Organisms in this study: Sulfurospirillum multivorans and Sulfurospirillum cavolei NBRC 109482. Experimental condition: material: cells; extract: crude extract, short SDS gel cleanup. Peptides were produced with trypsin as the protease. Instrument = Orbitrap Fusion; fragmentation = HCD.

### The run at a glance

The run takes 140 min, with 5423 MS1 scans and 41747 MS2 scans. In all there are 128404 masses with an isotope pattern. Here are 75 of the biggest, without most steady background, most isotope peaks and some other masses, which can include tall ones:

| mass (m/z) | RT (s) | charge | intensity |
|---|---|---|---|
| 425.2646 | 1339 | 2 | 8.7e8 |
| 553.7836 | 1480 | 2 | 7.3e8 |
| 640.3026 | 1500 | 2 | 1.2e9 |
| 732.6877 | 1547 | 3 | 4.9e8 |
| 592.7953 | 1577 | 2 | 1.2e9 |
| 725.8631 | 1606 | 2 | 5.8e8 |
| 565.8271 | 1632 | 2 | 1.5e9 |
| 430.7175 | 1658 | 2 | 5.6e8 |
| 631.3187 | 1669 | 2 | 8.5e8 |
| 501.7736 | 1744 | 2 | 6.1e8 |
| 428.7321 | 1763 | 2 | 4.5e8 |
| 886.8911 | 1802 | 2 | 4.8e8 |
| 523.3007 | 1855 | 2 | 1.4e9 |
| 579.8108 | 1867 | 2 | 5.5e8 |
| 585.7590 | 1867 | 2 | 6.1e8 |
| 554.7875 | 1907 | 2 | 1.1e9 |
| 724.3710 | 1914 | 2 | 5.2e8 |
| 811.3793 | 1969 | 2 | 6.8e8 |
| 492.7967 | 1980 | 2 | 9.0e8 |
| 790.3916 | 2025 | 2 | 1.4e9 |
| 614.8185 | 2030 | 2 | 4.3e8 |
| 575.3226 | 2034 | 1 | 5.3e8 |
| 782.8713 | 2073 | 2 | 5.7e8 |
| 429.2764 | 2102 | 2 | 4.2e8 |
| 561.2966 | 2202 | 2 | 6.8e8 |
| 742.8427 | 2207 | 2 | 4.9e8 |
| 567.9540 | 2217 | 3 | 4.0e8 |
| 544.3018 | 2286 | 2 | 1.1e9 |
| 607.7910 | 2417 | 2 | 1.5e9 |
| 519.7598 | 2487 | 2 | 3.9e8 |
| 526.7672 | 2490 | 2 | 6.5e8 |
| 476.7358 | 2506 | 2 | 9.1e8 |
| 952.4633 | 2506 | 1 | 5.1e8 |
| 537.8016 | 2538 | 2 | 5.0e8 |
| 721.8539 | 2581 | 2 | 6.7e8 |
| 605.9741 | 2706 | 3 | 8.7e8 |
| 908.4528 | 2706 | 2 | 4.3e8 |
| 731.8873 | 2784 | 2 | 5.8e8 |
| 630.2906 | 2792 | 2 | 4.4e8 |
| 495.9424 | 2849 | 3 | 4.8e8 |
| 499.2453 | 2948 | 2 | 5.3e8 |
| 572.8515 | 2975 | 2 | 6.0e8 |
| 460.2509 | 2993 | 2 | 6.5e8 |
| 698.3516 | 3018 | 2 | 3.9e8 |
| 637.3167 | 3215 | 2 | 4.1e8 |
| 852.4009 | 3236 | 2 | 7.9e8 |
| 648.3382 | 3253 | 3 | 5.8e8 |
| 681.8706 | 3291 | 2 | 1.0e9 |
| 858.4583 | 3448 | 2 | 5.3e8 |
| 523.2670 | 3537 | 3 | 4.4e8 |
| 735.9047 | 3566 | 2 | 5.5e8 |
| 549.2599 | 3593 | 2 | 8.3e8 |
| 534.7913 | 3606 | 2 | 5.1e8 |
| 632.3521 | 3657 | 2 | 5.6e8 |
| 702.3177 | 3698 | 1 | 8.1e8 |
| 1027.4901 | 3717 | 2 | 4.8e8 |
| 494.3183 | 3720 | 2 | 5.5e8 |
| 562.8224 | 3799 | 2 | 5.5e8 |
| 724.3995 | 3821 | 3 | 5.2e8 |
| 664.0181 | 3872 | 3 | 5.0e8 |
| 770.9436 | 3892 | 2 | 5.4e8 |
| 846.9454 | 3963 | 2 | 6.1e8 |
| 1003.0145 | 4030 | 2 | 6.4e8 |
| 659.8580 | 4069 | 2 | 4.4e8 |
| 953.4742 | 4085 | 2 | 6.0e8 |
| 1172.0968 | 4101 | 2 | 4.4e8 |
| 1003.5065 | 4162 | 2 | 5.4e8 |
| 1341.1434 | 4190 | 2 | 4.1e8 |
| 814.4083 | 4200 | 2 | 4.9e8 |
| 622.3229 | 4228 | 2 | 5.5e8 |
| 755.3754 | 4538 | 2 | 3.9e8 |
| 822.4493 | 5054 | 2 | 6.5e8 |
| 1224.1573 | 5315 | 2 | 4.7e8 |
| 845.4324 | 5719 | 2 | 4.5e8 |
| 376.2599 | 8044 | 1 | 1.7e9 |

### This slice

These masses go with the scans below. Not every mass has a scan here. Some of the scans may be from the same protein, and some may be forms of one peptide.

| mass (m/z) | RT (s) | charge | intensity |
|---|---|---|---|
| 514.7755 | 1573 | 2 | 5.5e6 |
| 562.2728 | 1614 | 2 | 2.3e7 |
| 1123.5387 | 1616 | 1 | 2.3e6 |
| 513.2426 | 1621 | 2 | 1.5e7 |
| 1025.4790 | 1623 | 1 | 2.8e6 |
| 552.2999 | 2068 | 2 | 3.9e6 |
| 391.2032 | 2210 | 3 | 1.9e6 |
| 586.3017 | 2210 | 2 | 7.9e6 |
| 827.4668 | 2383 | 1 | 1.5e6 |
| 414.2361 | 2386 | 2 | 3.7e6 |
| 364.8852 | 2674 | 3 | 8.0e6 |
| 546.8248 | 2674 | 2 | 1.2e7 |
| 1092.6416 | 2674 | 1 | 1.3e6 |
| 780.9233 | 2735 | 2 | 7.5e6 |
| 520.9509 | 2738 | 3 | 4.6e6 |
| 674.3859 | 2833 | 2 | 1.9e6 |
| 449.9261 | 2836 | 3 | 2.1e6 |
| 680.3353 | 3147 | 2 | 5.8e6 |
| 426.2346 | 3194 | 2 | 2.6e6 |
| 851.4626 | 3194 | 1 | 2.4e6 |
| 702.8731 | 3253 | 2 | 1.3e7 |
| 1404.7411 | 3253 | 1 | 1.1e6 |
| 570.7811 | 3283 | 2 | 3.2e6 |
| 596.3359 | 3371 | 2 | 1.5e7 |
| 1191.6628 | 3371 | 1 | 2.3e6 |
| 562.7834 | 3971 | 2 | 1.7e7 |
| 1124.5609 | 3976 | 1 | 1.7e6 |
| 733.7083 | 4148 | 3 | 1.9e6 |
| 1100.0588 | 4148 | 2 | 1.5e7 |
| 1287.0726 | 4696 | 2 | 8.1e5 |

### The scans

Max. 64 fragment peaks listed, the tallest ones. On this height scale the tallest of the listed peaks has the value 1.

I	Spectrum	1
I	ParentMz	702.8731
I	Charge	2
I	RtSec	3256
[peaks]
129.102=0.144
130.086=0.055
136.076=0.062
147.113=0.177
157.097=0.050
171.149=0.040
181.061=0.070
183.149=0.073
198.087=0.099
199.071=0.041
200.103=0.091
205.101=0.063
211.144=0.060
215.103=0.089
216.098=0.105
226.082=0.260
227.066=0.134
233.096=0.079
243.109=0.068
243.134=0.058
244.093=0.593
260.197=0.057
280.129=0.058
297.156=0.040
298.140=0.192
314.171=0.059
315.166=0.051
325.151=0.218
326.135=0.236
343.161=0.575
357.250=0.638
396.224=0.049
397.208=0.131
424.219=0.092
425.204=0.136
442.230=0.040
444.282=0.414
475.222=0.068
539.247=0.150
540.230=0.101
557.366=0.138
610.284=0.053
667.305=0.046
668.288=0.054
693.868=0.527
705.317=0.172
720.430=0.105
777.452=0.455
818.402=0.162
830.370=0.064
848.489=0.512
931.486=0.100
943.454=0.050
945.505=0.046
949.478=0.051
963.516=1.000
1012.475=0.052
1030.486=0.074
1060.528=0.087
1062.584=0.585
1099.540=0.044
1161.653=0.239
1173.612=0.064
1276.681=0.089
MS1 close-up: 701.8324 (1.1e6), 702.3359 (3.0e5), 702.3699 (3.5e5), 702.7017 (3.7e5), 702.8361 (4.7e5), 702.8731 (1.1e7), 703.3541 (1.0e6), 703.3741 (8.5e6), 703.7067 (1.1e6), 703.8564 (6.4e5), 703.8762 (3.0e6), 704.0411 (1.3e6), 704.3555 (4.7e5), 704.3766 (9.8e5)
Proposed peptides: {"QDVVDAGYLSPIK": "99%"}
Identified fragments: y1-H2O 129.10 | y1-NH3 130.09 | Imm-Y 136.08 | y1 147.11 | internal PI-CO 183.15 | internal PI 211.14 | internal DV 215.10 | a2 216.10 | b2-H2O 226.08 | b2-NH3 227.07 | b2 244.09 | y2 260.20 | internal DVV 314.17 | a3 315.17 | b3-H2O 325.15 | b3-NH3 326.14 | b3 343.16 | y3 357.25 | b4-H2O 424.22 | b4-NH3 425.20 | b4 442.23 | y4 444.28 | b5-H2O 539.25 | b5-NH3 540.23 | y5 557.37 | b6-H2O 610.28 | b7-H2O 667.31 | b7-NH3 668.29 | parent-H2O 2+ 693.87 | y6 720.43 | y7 777.45 | b8-H2O 830.37 | y8 848.49 | b9-H2O 943.45 | y9-H2O 945.51 | y9 963.52 | b10-H2O 1030.49 | y10 1062.58 | y11 1161.65 | y12 1276.68

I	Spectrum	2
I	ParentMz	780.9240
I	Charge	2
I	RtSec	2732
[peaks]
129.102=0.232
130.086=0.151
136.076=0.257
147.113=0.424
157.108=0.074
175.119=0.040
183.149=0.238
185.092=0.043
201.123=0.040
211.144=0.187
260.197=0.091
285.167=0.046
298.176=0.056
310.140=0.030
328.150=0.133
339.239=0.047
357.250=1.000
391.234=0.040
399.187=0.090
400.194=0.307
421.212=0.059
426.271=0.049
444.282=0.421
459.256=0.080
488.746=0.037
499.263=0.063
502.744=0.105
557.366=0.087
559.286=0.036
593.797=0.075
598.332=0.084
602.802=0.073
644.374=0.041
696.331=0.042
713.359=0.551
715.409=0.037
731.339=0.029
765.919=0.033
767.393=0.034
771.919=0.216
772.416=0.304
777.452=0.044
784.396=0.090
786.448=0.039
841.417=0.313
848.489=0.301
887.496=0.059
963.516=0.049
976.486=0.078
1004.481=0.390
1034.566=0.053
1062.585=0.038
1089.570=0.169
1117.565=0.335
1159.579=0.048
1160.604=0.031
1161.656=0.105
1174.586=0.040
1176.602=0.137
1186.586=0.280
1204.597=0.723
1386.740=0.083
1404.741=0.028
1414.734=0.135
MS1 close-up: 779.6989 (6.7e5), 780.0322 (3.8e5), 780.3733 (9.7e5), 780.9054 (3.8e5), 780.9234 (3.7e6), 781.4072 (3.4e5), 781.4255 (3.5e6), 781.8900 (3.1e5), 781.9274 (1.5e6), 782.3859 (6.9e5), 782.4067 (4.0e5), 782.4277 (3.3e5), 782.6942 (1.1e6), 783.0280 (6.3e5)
Compared with scan 1, the neutral mass is about 156.10 Da heavier. The peaks in common include that scan's y3, y4, y5, y7, y8, y9, y10 and y11. Moved by the same mass: scan 1's b2 to 400.19 (b3 here), b3 to 499.26 (b4 here), b4 to 598.33 (b5 here).
Proposed peptides: {"RQDVVDAGYLSPIK": "99%"}
Identified fragments: y1-H2O 129.10 | y1-NH3 130.09 | Imm-Y 136.08 | y1 147.11 | internal PI-CO 183.15 | internal SP 185.09 | internal LS 201.12 | internal PI 211.14 | y2 260.20 | b2 285.17 | internal LSP 298.18 | y3-H2O 339.24 | y3 357.25 | b3 400.19 | b8 2+ 421.21 | y4-H2O 426.27 | y4 444.28 | b4 499.26 | b9 2+ 502.74 | y5 557.37 | b10 2+ 559.29 | b11-H2O 2+ 593.80 | b5 598.33 | b11 2+ 602.80 | b6-NH3 696.33 | b6 713.36 | parent-H2O 2+ 771.92 | parent-NH3 2+ 772.42 | y7 777.45 | b7 784.40 | b8 841.42 | y8 848.49 | y9 963.52 | a9 976.49 | b9 1004.48 | y10 1062.59 | a10 1089.57 | b10 1117.57 | y11 1161.66 | a11 1176.60 | b11-H2O 1186.59 | b11 1204.60 | y13-H2O 1386.74 | y13 1404.74 | b13 1414.73

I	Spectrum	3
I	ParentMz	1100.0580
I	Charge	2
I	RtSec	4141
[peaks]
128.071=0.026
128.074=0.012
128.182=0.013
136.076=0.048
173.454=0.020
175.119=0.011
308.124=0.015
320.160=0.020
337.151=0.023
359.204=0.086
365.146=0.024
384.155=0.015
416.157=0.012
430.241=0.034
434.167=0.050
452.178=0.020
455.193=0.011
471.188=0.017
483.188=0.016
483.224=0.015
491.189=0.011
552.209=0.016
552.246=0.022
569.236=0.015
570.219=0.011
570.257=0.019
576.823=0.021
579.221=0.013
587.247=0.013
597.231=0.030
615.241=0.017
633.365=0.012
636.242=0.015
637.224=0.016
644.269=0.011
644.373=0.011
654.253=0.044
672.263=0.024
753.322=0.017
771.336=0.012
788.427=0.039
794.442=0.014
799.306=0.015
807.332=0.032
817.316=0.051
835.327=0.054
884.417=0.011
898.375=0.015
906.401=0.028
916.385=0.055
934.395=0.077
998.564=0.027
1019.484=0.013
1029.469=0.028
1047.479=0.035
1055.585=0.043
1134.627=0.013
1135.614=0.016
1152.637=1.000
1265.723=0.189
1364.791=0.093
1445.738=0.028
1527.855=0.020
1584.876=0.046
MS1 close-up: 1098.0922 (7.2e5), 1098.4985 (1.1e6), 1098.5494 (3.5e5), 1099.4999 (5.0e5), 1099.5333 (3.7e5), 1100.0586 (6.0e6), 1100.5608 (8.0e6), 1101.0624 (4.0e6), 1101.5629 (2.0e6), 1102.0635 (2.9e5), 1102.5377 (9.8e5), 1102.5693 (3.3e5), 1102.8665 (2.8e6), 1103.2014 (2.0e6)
Proposed peptides: {"SGGYSYGYVIPGPIGSTLAPSR": "99%"}
Identified fragments: Imm-Y 136.08 | y1 175.12 | internal GYS 308.12 | internal GYV 320.16 | a4 337.15 | y3 359.20 | b4 365.15 | internal YGY 384.16 | y4 430.24 | b5-H2O 434.17 | b5 452.18 | internal GYSY 471.19 | internal YGYV 483.22 | y12 2+ 576.82 | a6 587.25 | b6-H2O 597.23 | b6 615.24 | y13 2+ 633.37 | a7 644.27 | y6 644.37 | b7-H2O 654.25 | b7 672.26 | y8 788.43 | a8 807.33 | b8-H2O 817.32 | b8 835.33 | a9 906.40 | b9-H2O 916.39 | b9 934.40 | y10 998.56 | a10 1019.48 | b10-H2O 1029.47 | b10 1047.48 | y11 1055.59 | y12-H2O 1134.63 | y12-NH3 1135.61 | y12 1152.64 | y13 1265.72 | y14 1364.79 | y15 1527.86 | y16 1584.88

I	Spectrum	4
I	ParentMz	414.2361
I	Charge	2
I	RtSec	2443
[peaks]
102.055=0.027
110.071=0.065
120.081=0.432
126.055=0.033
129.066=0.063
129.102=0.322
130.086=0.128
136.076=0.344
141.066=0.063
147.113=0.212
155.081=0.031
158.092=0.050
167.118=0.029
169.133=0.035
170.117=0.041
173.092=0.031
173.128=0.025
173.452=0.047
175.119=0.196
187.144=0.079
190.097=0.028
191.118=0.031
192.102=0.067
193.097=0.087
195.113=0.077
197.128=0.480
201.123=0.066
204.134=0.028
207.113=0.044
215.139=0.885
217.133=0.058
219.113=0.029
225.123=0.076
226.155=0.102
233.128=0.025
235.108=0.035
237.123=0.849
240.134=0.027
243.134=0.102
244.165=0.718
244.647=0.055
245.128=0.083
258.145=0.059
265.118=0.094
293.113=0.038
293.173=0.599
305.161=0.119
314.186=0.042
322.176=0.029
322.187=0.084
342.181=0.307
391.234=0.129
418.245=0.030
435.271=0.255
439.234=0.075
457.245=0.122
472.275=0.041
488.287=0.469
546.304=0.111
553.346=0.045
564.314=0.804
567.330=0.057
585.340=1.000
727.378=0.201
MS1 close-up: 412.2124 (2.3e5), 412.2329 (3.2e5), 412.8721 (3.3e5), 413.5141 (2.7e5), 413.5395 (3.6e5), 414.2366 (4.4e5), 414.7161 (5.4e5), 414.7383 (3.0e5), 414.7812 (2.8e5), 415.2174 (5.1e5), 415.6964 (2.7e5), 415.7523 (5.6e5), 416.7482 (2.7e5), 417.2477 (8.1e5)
Proposed peptides: {"ELPPFPK": "90%"}
Identified fragments: a1 102.06 | Imm-F 120.08 | y1-H2O 129.10 | y1-NH3 130.09 | y1 147.11 | internal PP-CO 167.12 | internal PP 195.11 | a2 215.14 | internal PF-CO 217.13 | b2-H2O 225.12 | y2-H2O 226.16 | b2 243.13 | y2 244.17 | y4 2+ 244.65 | internal PF 245.13 | y5 2+ 293.17 | b3-H2O 322.18 | internal PPF 342.18 | y3 391.23 | internal PPFP 439.23 | y4 488.29 | y5 585.34

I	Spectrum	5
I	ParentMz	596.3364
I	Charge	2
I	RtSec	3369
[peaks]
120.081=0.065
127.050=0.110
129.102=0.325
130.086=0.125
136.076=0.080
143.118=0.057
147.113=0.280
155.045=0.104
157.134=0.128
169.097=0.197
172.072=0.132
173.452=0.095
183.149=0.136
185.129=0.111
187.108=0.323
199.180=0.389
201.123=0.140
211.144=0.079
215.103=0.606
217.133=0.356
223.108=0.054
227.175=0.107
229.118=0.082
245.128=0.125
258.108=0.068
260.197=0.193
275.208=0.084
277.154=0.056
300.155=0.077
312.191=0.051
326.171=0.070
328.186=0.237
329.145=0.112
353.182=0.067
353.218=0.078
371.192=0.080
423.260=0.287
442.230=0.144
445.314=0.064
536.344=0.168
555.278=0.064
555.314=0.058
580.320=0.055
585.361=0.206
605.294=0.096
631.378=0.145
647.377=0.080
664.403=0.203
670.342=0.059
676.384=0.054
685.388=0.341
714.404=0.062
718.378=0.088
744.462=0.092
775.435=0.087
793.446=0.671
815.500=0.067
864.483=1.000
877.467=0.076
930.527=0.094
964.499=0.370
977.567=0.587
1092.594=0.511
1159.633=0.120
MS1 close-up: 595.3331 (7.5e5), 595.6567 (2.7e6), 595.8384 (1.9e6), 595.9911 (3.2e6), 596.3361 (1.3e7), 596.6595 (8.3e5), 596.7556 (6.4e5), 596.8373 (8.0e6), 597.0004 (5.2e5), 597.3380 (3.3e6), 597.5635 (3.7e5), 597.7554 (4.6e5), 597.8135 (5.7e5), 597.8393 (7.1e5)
Proposed peptides: {"VDLAEQLYLK": "99%"}
Identified fragments: y1-H2O 129.10 | y1-NH3 130.09 | Imm-Y 136.08 | y1 147.11 | internal LA-CO 157.13 | internal LA 185.13 | a2 187.11 | internal DL-CO 201.12 | b2 215.10 | internal DL 229.12 | internal EQ 258.11 | y2 260.20 | internal LY 277.15 | internal DLA 300.16 | b3 328.19 | internal AEQ 329.15 | internal EQL-H2O 353.18 | internal EQL 371.19 | y3 423.26 | internal LAEQ 442.23 | y4 536.34 | y5-NH3 647.38 | y5 664.40 | y6-H2O 775.44 | y6 793.45 | y7 864.48 | y8 977.57 | y9 1092.59

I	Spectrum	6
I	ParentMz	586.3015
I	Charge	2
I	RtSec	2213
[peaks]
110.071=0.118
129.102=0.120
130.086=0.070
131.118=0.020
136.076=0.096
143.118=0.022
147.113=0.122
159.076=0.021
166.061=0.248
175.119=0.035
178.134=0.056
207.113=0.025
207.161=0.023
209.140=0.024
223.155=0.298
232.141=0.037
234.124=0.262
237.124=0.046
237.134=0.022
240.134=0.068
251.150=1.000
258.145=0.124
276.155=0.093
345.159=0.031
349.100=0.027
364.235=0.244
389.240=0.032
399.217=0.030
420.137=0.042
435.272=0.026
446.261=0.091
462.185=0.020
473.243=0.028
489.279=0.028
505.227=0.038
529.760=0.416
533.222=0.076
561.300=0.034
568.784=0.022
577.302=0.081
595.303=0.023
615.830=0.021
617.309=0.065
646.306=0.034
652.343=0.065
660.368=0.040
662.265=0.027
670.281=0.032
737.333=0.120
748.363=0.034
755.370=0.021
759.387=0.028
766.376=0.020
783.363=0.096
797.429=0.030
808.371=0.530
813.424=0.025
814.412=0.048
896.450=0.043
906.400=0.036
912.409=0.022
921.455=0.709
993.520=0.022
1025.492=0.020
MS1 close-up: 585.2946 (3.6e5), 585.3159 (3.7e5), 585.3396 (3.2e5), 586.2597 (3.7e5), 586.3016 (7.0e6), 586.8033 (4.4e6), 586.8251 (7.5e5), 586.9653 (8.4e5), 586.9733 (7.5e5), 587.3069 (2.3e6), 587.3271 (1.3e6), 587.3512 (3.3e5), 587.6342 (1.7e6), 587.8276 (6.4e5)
Proposed peptides: {"LHIAC(+57.02)MGIEK": "99%"}
Identified fragments: Imm-H 110.07 | y1-H2O 129.10 | y1-NH3 130.09 | y1 147.11 | a2 223.16 | b2 251.15 | y2-H2O 258.15 | y2 276.16 | internal IAC(+57.02) 345.16 | internal C(+57.02)MG 349.10 | b3 364.24 | y3 389.24 | internal AC(+57.02)MG 420.14 | b4 435.27 | y4 446.26 | internal C(+57.02)MGI 462.19 | y9 2+ 529.76 | y5 577.30 | b5 595.30 | y6 737.33 | a7 755.37 | b7 783.36 | y7 808.37 | b8 896.45 | y8 921.46 | b9 1025.49

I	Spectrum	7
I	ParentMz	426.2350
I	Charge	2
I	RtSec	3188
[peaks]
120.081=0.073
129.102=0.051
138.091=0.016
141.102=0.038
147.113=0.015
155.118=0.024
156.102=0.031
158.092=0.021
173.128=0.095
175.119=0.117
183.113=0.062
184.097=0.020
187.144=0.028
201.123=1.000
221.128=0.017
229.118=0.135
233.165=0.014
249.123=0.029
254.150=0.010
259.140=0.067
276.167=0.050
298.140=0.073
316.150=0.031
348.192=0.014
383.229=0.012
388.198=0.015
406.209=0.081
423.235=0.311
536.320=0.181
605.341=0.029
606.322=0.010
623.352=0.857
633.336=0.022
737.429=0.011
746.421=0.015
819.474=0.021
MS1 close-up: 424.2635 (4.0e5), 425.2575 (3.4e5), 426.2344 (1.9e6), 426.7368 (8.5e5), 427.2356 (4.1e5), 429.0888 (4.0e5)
Proposed peptides: {"DLSIFTR": "99%"}
Identified fragments: Imm-F 120.08 | y1-NH3 158.09 | y1 175.12 | a2 201.12 | internal FT-CO 221.13 | b2 229.12 | internal FT 249.12 | y2-NH3 259.14 | y2 276.17 | b3-H2O 298.14 | b3 316.15 | internal SIF 348.19 | y3-NH3 406.21 | y3 423.24 | y4 536.32 | y5-H2O 605.34 | y5-NH3 606.32 | y5 623.35

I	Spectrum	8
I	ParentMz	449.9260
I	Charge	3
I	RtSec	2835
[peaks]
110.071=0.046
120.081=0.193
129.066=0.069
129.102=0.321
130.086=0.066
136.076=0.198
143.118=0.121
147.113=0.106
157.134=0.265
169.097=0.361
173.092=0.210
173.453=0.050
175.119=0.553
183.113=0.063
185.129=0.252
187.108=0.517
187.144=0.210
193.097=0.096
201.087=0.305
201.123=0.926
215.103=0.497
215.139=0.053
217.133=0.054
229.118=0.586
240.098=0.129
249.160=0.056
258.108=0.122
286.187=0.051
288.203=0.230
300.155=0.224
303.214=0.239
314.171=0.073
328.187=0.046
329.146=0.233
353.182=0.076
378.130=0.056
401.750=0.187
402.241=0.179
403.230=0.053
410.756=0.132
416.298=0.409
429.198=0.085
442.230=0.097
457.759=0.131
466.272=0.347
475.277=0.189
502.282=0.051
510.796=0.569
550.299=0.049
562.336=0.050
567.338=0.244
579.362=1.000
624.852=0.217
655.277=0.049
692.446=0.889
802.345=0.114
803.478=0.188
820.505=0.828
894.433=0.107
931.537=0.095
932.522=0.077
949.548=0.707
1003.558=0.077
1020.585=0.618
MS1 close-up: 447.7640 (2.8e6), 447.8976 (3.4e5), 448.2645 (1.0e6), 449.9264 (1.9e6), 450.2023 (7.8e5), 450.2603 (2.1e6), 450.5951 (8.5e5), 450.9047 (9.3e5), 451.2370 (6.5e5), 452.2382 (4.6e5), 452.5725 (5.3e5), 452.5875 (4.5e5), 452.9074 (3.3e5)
Compared with scan 5, the neutral mass is about 156.10 Da heavier. Shared peaks include scan 5's b2 and b3. Moved by the same mass: scan 5's y1 to 303.21 (y2 here), y2 to 416.30 (y3 here), y3 to 579.36 (y4 here), y4 to 692.45 (y5 here), y5 to 820.51 (y6 here).
Proposed peptides: {"VDLAEQLYLKR": "99%"}
Identified fragments: Imm-Y 136.08 | internal LA-CO 157.13 | internal AE-CO 173.09 | y1 175.12 | internal LA 185.13 | a2 187.11 | internal AE 201.09 | internal DL-CO 201.12 | b2 215.10 | internal DL 229.12 | internal EQ-H2O 240.10 | internal EQ 258.11 | y2-NH3 286.19 | internal DLA 300.16 | y2 303.21 | internal LAE 314.17 | b3 328.19 | internal AEQ 329.15 | y6-NH3 2+ 402.24 | y6 2+ 410.76 | y3 416.30 | internal DLAE 429.20 | internal LAEQ 442.23 | y7-H2O 2+ 466.27 | y7 2+ 475.28 | y8-NH3 2+ 502.28 | y8 2+ 510.80 | y4-NH3 562.34 | y9 2+ 567.34 | y4 579.36 | y10 2+ 624.85 | y5 692.45 | y6-NH3 803.48 | y6 820.51 | y7-H2O 931.54 | y7-NH3 932.52 | y7 949.55 | y8-NH3 1003.56 | y8 1020.59

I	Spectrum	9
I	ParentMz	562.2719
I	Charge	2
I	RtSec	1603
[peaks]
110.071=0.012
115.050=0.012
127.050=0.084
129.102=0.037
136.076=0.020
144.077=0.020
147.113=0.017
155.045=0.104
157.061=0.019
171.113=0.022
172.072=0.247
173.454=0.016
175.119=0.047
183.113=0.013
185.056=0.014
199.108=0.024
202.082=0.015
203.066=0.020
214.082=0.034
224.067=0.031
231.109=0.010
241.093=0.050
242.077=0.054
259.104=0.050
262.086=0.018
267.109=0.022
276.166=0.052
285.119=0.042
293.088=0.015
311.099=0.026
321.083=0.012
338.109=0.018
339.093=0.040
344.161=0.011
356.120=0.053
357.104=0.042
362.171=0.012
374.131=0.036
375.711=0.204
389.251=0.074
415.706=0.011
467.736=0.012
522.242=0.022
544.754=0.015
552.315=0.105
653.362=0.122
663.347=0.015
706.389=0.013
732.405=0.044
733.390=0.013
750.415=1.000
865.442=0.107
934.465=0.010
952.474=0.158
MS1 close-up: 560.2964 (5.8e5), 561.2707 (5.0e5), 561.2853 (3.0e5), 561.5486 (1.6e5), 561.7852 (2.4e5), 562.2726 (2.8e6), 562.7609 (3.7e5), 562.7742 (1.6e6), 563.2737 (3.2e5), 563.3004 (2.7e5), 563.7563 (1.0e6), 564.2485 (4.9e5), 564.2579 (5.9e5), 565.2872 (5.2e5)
Proposed peptides: {"GNSDPTYLTR": "99%"}
Identified fragments: Imm-Y 136.08 | a2 144.08 | b2-NH3 155.05 | internal PT-CO 171.11 | b2 172.07 | y1 175.12 | internal SD-H2O 185.06 | internal PT 199.11 | internal NS 202.08 | internal SD 203.07 | a3 231.11 | b3-H2O 241.09 | b3-NH3 242.08 | b3 259.10 | y2 276.17 | internal PTY-H2O 344.16 | b4-H2O 356.12 | b4-NH3 357.10 | internal PTY 362.17 | b4 374.13 | y6 2+ 375.71 | y3 389.25 | y8-H2O 2+ 467.74 | y4 552.32 | y5 653.36 | y6-H2O 732.41 | y6-NH3 733.39 | y6 750.42 | y7 865.44 | y8-H2O 934.47 | y8 952.47

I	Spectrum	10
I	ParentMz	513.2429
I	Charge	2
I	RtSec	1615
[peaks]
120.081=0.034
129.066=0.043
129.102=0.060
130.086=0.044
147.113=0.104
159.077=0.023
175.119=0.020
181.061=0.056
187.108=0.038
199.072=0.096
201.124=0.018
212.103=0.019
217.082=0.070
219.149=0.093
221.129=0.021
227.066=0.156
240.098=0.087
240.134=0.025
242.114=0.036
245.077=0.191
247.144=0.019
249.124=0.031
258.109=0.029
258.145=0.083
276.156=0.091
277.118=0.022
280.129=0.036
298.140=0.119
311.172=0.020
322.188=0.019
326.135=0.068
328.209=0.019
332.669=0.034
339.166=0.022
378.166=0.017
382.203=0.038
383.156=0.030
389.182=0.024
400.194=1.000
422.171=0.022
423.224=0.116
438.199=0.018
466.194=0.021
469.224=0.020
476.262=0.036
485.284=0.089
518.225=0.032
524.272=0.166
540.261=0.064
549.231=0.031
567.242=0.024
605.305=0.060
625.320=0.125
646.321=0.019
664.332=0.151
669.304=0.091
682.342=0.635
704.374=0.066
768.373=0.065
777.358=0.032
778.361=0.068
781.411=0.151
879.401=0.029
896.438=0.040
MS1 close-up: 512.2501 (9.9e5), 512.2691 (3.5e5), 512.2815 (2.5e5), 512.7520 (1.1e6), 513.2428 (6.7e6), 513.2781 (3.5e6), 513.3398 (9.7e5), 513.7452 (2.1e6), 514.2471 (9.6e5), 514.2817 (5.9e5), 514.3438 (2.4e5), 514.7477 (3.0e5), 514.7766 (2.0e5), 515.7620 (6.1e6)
Proposed peptides: {"EDVGTTFEK": "99%"}
Identified fragments: Imm-F 120.08 | y1-H2O 129.10 | y1-NH3 130.09 | y1 147.11 | internal GT 159.08 | a2 217.08 | internal TF-CO 221.13 | b2-H2O 227.07 | b2 245.08 | internal TF 249.12 | y2-H2O 258.15 | y2 276.16 | internal FE 277.12 | b3-H2O 326.14 | y6-H2O 2+ 332.67 | internal TFE 378.17 | y7-H2O 2+ 382.20 | b4-H2O 383.16 | y3 423.22 | y4 524.27 | y5 625.32 | y6-H2O 664.33 | y6 682.34 | y7 781.41 | y8 896.44

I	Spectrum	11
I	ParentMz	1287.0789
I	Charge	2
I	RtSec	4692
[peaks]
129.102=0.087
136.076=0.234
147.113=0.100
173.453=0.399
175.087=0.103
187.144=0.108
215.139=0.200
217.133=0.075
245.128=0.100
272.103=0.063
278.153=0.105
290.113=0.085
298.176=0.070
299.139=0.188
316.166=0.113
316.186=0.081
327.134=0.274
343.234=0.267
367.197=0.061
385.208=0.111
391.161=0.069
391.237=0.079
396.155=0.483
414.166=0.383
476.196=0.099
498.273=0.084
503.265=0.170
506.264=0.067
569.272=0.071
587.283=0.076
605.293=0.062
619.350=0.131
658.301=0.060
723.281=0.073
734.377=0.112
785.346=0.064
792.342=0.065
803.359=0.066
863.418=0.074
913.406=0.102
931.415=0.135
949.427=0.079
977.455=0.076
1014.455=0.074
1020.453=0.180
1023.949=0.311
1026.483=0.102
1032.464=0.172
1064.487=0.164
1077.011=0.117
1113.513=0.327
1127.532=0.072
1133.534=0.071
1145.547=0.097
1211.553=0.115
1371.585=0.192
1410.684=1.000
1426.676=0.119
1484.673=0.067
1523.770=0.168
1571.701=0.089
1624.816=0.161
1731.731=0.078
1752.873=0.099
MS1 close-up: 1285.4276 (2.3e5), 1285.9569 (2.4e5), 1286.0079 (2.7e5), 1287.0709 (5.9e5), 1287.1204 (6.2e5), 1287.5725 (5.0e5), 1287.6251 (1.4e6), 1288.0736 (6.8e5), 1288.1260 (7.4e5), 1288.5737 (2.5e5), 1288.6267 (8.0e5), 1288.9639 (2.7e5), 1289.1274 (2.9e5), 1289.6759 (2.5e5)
Proposed peptides: {"YYSLPFAC(+57.02)SLC(+57.02)FSC(+57.02)SNIC(+57.02)PVK": "90%"}
Identified fragments: y1-H2O 129.10 | Imm-Y 136.08 | y1 147.11 | internal SLP 298.18 | a2 299.14 | internal PFA 316.17 | b2 327.13 | y3 343.23 | b3-H2O 396.16 | b3 414.17 | internal PFAC(+57.02) 476.20 | y4 503.27 | y8 977.46 | y17 2+ 1023.95 | y9 1064.49 | y10 1211.55 | y11 1371.59 | y12 1484.67 | y13 1571.70 | y14 1731.73

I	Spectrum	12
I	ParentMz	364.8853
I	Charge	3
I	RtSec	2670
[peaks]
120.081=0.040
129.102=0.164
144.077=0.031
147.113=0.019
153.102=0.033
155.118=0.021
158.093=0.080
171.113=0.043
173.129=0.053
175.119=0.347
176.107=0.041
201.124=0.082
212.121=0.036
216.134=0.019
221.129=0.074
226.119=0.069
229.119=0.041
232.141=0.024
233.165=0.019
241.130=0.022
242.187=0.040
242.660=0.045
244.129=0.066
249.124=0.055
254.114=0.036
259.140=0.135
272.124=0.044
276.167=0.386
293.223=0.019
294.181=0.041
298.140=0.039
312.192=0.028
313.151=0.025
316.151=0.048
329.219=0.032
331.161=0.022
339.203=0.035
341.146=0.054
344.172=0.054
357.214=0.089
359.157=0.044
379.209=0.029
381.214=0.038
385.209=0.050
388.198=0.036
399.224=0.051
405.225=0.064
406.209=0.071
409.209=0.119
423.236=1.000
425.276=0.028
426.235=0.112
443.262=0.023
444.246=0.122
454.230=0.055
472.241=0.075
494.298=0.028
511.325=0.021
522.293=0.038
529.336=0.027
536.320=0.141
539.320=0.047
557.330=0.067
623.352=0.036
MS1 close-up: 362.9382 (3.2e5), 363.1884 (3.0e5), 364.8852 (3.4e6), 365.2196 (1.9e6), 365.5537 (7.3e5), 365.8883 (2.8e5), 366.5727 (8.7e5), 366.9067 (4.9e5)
Against scan 7, this peptide measures about 241.18 Da heavier. The peaks in common include that scan's y1, y2, y3, y4 and y5. Shifted by that mass: that scan's b3 to 557.33 (b5 here).
Proposed peptides: {"LKDLSIFTR": "98%"}
Identified fragments: Imm-F 120.08 | y1-NH3 158.09 | internal LS-CO 173.13 | y1 175.12 | internal LS 201.12 | y3 2+ 212.12 | internal KD-CO 216.13 | internal FT-CO 221.13 | internal DL 229.12 | b2 242.19 | internal KD 244.13 | internal FT 249.12 | y2-NH3 259.14 | y2 276.17 | internal DLS-H2O 298.14 | internal DLS 316.15 | a3 329.22 | b3-H2O 339.20 | b3 357.21 | y3-H2O 405.23 | y3-NH3 406.21 | y3 423.24 | y7 2+ 426.24 | internal KDLS 444.25 | a5 529.34 | y4 536.32 | b5-H2O 539.32 | b5 557.33 | y5 623.35

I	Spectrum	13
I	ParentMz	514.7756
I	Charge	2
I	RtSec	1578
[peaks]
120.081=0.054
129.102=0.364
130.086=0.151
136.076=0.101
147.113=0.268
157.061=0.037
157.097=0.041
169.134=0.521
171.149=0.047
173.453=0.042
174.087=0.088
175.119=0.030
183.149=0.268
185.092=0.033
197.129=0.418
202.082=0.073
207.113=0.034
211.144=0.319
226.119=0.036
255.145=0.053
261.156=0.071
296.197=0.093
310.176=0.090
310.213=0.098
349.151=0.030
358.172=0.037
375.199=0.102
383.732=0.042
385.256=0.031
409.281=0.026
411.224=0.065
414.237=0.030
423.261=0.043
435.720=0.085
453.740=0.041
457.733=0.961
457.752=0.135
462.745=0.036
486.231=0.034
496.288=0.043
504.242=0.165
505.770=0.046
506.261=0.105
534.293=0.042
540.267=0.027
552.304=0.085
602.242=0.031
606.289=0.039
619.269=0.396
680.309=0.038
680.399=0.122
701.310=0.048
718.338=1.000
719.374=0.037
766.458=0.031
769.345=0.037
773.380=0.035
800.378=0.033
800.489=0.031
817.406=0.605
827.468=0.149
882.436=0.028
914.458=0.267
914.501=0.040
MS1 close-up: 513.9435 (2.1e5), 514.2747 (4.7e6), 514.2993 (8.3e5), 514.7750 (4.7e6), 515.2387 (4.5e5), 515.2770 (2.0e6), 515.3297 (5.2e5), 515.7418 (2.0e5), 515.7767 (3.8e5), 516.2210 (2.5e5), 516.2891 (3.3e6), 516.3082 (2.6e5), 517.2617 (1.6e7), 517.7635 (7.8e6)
Proposed peptides: {"NSFKELYK": "99%"}
Identified fragments: Imm-F 120.08 | y1-H2O 129.10 | y1-NH3 130.09 | Imm-Y 136.08 | y1 147.11 | a2 174.09 | b2 202.08 | y2 310.18 | b3 349.15 | y6 2+ 414.24 | y3 423.26 | y7 2+ 457.75 | parent-H2O 2+ 505.77 | parent-NH3 2+ 506.26 | y4-H2O 534.29 | y4 552.30 | b5 606.29 | y5 680.40 | b6 719.37 | y6 827.47 | b7 882.44 | y7 914.50
Probable co-eluting peptide: LPVVDENNK [z=2] - b2 211.14 | y2 261.16 | b3 310.21 | y3 375.20 | b4 409.28 | y4 504.24 | y5 619.27 | y6 718.34 | y7 817.41 | y8 914.46

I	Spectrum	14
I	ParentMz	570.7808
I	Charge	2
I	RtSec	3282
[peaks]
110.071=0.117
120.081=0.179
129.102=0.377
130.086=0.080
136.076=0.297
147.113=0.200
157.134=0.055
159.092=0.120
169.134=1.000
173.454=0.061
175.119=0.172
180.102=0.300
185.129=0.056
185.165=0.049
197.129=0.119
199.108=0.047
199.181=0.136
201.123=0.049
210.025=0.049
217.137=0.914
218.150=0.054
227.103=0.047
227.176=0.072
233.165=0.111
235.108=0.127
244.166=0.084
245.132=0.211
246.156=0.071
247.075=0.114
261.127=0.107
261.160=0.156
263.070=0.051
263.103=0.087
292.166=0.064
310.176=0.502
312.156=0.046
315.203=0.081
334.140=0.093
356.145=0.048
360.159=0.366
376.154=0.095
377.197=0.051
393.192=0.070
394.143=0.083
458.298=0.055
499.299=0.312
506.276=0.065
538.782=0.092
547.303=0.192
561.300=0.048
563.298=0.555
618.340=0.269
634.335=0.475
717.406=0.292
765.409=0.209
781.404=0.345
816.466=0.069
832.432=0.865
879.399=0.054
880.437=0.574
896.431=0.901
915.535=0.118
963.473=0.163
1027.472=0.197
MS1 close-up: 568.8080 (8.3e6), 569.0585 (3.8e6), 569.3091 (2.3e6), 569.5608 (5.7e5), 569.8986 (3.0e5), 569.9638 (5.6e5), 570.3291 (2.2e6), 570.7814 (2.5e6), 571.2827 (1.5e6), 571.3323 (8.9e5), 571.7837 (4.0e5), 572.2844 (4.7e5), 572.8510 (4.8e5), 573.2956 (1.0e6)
Proposed peptides: {"LMDFAGLM(+15.99)AR": "99%"}
Identified fragments: Imm-F 120.08 | y1 175.12 | a2 217.14 | b2 245.13 | y2 246.16 | internal DFA 334.14 | b3 360.16 | y3 393.19 | internal MDF 394.14 | y5-CH4SO 499.30 | y4 506.28 | parent-CH4SO 2+ 538.78 | y5 563.30 | y6 634.34 | y7-CH4SO 717.41 | y7 781.40 | y8-CH4SO 832.43 | y8-NH3 879.40 | y8 896.43 | y9-CH4SO 963.47 | y9 1027.47

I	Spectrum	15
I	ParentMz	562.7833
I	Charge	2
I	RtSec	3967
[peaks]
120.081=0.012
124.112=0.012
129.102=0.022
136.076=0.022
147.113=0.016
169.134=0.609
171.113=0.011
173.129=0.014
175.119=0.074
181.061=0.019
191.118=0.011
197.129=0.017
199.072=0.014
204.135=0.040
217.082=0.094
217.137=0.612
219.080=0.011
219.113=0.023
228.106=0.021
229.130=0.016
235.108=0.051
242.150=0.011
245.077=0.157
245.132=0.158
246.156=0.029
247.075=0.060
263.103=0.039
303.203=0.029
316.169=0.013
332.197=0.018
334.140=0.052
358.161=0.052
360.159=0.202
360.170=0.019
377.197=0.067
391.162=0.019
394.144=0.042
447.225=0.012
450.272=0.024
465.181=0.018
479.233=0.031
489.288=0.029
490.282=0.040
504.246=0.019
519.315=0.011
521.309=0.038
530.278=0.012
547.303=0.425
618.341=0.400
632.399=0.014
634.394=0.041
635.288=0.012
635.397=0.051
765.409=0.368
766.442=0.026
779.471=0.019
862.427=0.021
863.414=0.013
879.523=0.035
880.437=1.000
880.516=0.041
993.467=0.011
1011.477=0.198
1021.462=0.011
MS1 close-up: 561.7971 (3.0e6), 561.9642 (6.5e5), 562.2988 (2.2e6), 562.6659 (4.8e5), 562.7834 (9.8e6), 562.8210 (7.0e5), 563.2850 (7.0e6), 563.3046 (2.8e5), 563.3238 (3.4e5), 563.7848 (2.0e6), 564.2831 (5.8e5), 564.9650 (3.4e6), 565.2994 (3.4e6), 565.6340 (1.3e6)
Compared with scan 14, the neutral mass is about 15.99 Da lighter. The peaks in common include that scan's b2, b3, y1 and y2. Moved by the same mass: that scan's y3 to 377.20, y4 to 490.28, y5 to 547.30, y6 to 618.34, y7 to 765.41.
Proposed peptides: {"LMDFAGLMAR": "99%"}
Identified fragments: Imm-F 120.08 | internal GL 171.11 | y1 175.12 | internal FA-CO 191.12 | a2 217.14 | internal MD-CO 219.08 | internal FA 219.11 | y2-NH3 229.13 | internal DF-CO 235.11 | internal AGL 242.15 | b2 245.13 | y2 246.16 | internal MD 247.08 | internal DF 263.10 | internal LMA 316.17 | internal DFA 334.14 | b3 360.16 | y3-NH3 360.17 | y3 377.20 | internal DFAG 391.16 | internal MDF 394.14 | internal MDFA 465.18 | y4 490.28 | y5-NH3 530.28 | y5 547.30 | y6 618.34 | b6 635.29 | y7 765.41 | y8-H2O 862.43 | y8-NH3 863.41 | y8 880.44 | y9-H2O 993.47 | y9 1011.48
Probable co-eluting peptide: DELMIAFVGK [z=2] - y1 147.11 | y2 204.14 | b2 245.08 | y3 303.20 | b3 358.16 | y4 450.27 | y5 521.31 | y6 634.39

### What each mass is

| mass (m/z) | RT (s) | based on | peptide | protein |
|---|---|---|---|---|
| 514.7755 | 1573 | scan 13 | NSFKELYK | Lactate utilization protein B (A0AA86DZC1) |
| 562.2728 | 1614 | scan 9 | GNSDPTYLTR | Lactate utilization protein B (A0AA86DZC1) |
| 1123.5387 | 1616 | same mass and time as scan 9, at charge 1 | GNSDPTYLTR | Lactate utilization protein B (A0AA86DZC1) |
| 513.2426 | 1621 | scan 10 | EDVGTTFEK | Lactate utilization protein B (A0AA86DZC1) |
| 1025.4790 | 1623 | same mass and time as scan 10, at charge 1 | EDVGTTFEK | Lactate utilization protein B (A0AA86DZC1) |
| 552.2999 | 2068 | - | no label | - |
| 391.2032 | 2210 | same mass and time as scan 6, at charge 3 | LHIAC(+57.02)MGIEK | Lactate utilization protein B (A0AA86DZC1) |
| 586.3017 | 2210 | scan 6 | LHIAC(+57.02)MGIEK | Lactate utilization protein B (A0AA86DZC1) |
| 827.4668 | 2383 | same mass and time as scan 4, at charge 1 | ELPPFPK | Lactate utilization protein B (A0AA86DZC1) |
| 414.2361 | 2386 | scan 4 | ELPPFPK | Lactate utilization protein B (A0AA86DZC1) |
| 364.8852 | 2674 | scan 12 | LKDLSIFTR | Lactate utilization protein B (A0AA86DZC1) |
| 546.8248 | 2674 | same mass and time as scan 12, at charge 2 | LKDLSIFTR | Lactate utilization protein B (A0AA86DZC1) |
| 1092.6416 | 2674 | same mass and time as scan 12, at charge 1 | LKDLSIFTR | Lactate utilization protein B (A0AA86DZC1) |
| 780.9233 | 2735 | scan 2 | RQDVVDAGYLSPIK | Lactate utilization protein B (A0AA86DZC1) |
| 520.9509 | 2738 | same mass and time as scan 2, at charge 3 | RQDVVDAGYLSPIK | Lactate utilization protein B (A0AA86DZC1) |
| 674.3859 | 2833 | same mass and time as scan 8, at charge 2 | VDLAEQLYLKR | Lactate utilization protein B (A0AA86DZC1) |
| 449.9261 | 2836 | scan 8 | VDLAEQLYLKR | Lactate utilization protein B (A0AA86DZC1) |
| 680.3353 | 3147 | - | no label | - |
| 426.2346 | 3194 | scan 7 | DLSIFTR | Lactate utilization protein B (A0AA86DZC1) |
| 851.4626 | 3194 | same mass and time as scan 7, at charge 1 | DLSIFTR | Lactate utilization protein B (A0AA86DZC1) |
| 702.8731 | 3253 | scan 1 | QDVVDAGYLSPIK | Lactate utilization protein B (A0AA86DZC1) |
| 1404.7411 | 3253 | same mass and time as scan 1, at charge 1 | QDVVDAGYLSPIK | Lactate utilization protein B (A0AA86DZC1) |
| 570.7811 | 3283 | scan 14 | LMDFAGLM(+15.99)AR | Lactate utilization protein B (A0AA86DZC1) |
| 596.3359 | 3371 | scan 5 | VDLAEQLYLK | Lactate utilization protein B (A0AA86DZC1) |
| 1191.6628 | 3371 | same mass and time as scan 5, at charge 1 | VDLAEQLYLK | Lactate utilization protein B (A0AA86DZC1) |
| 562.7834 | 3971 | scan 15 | LMDFAGLMAR | Lactate utilization protein B (A0AA86DZC1) |
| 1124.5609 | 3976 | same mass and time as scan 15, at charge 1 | LMDFAGLMAR | Lactate utilization protein B (A0AA86DZC1) |
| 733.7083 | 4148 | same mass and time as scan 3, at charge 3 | SGGYSYGYVIPGPIGSTLAPSR | Lactate utilization protein B (A0AA86DZC1) |
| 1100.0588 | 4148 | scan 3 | SGGYSYGYVIPGPIGSTLAPSR | Lactate utilization protein B (A0AA86DZC1) |
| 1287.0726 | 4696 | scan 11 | YYSLPFAC(+57.02)SLC(+57.02)FSC(+57.02)SNIC(+57.02)PVK | Lactate utilization protein B (A0AA86DZC1) |

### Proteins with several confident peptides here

- Scans 1, 2, 3, 4, 5, 6, 7, 8, 9, 10, 11, 12, 13, 14 and 15: 14 peptides of Lactate utilization protein B (SMUL_1034, A0AA86DZC1). These scans cover residues 158-166, 173-182, 230-239, 244-252, 319-340, 345-389, 405-414 and 437-451 of its 457 residues.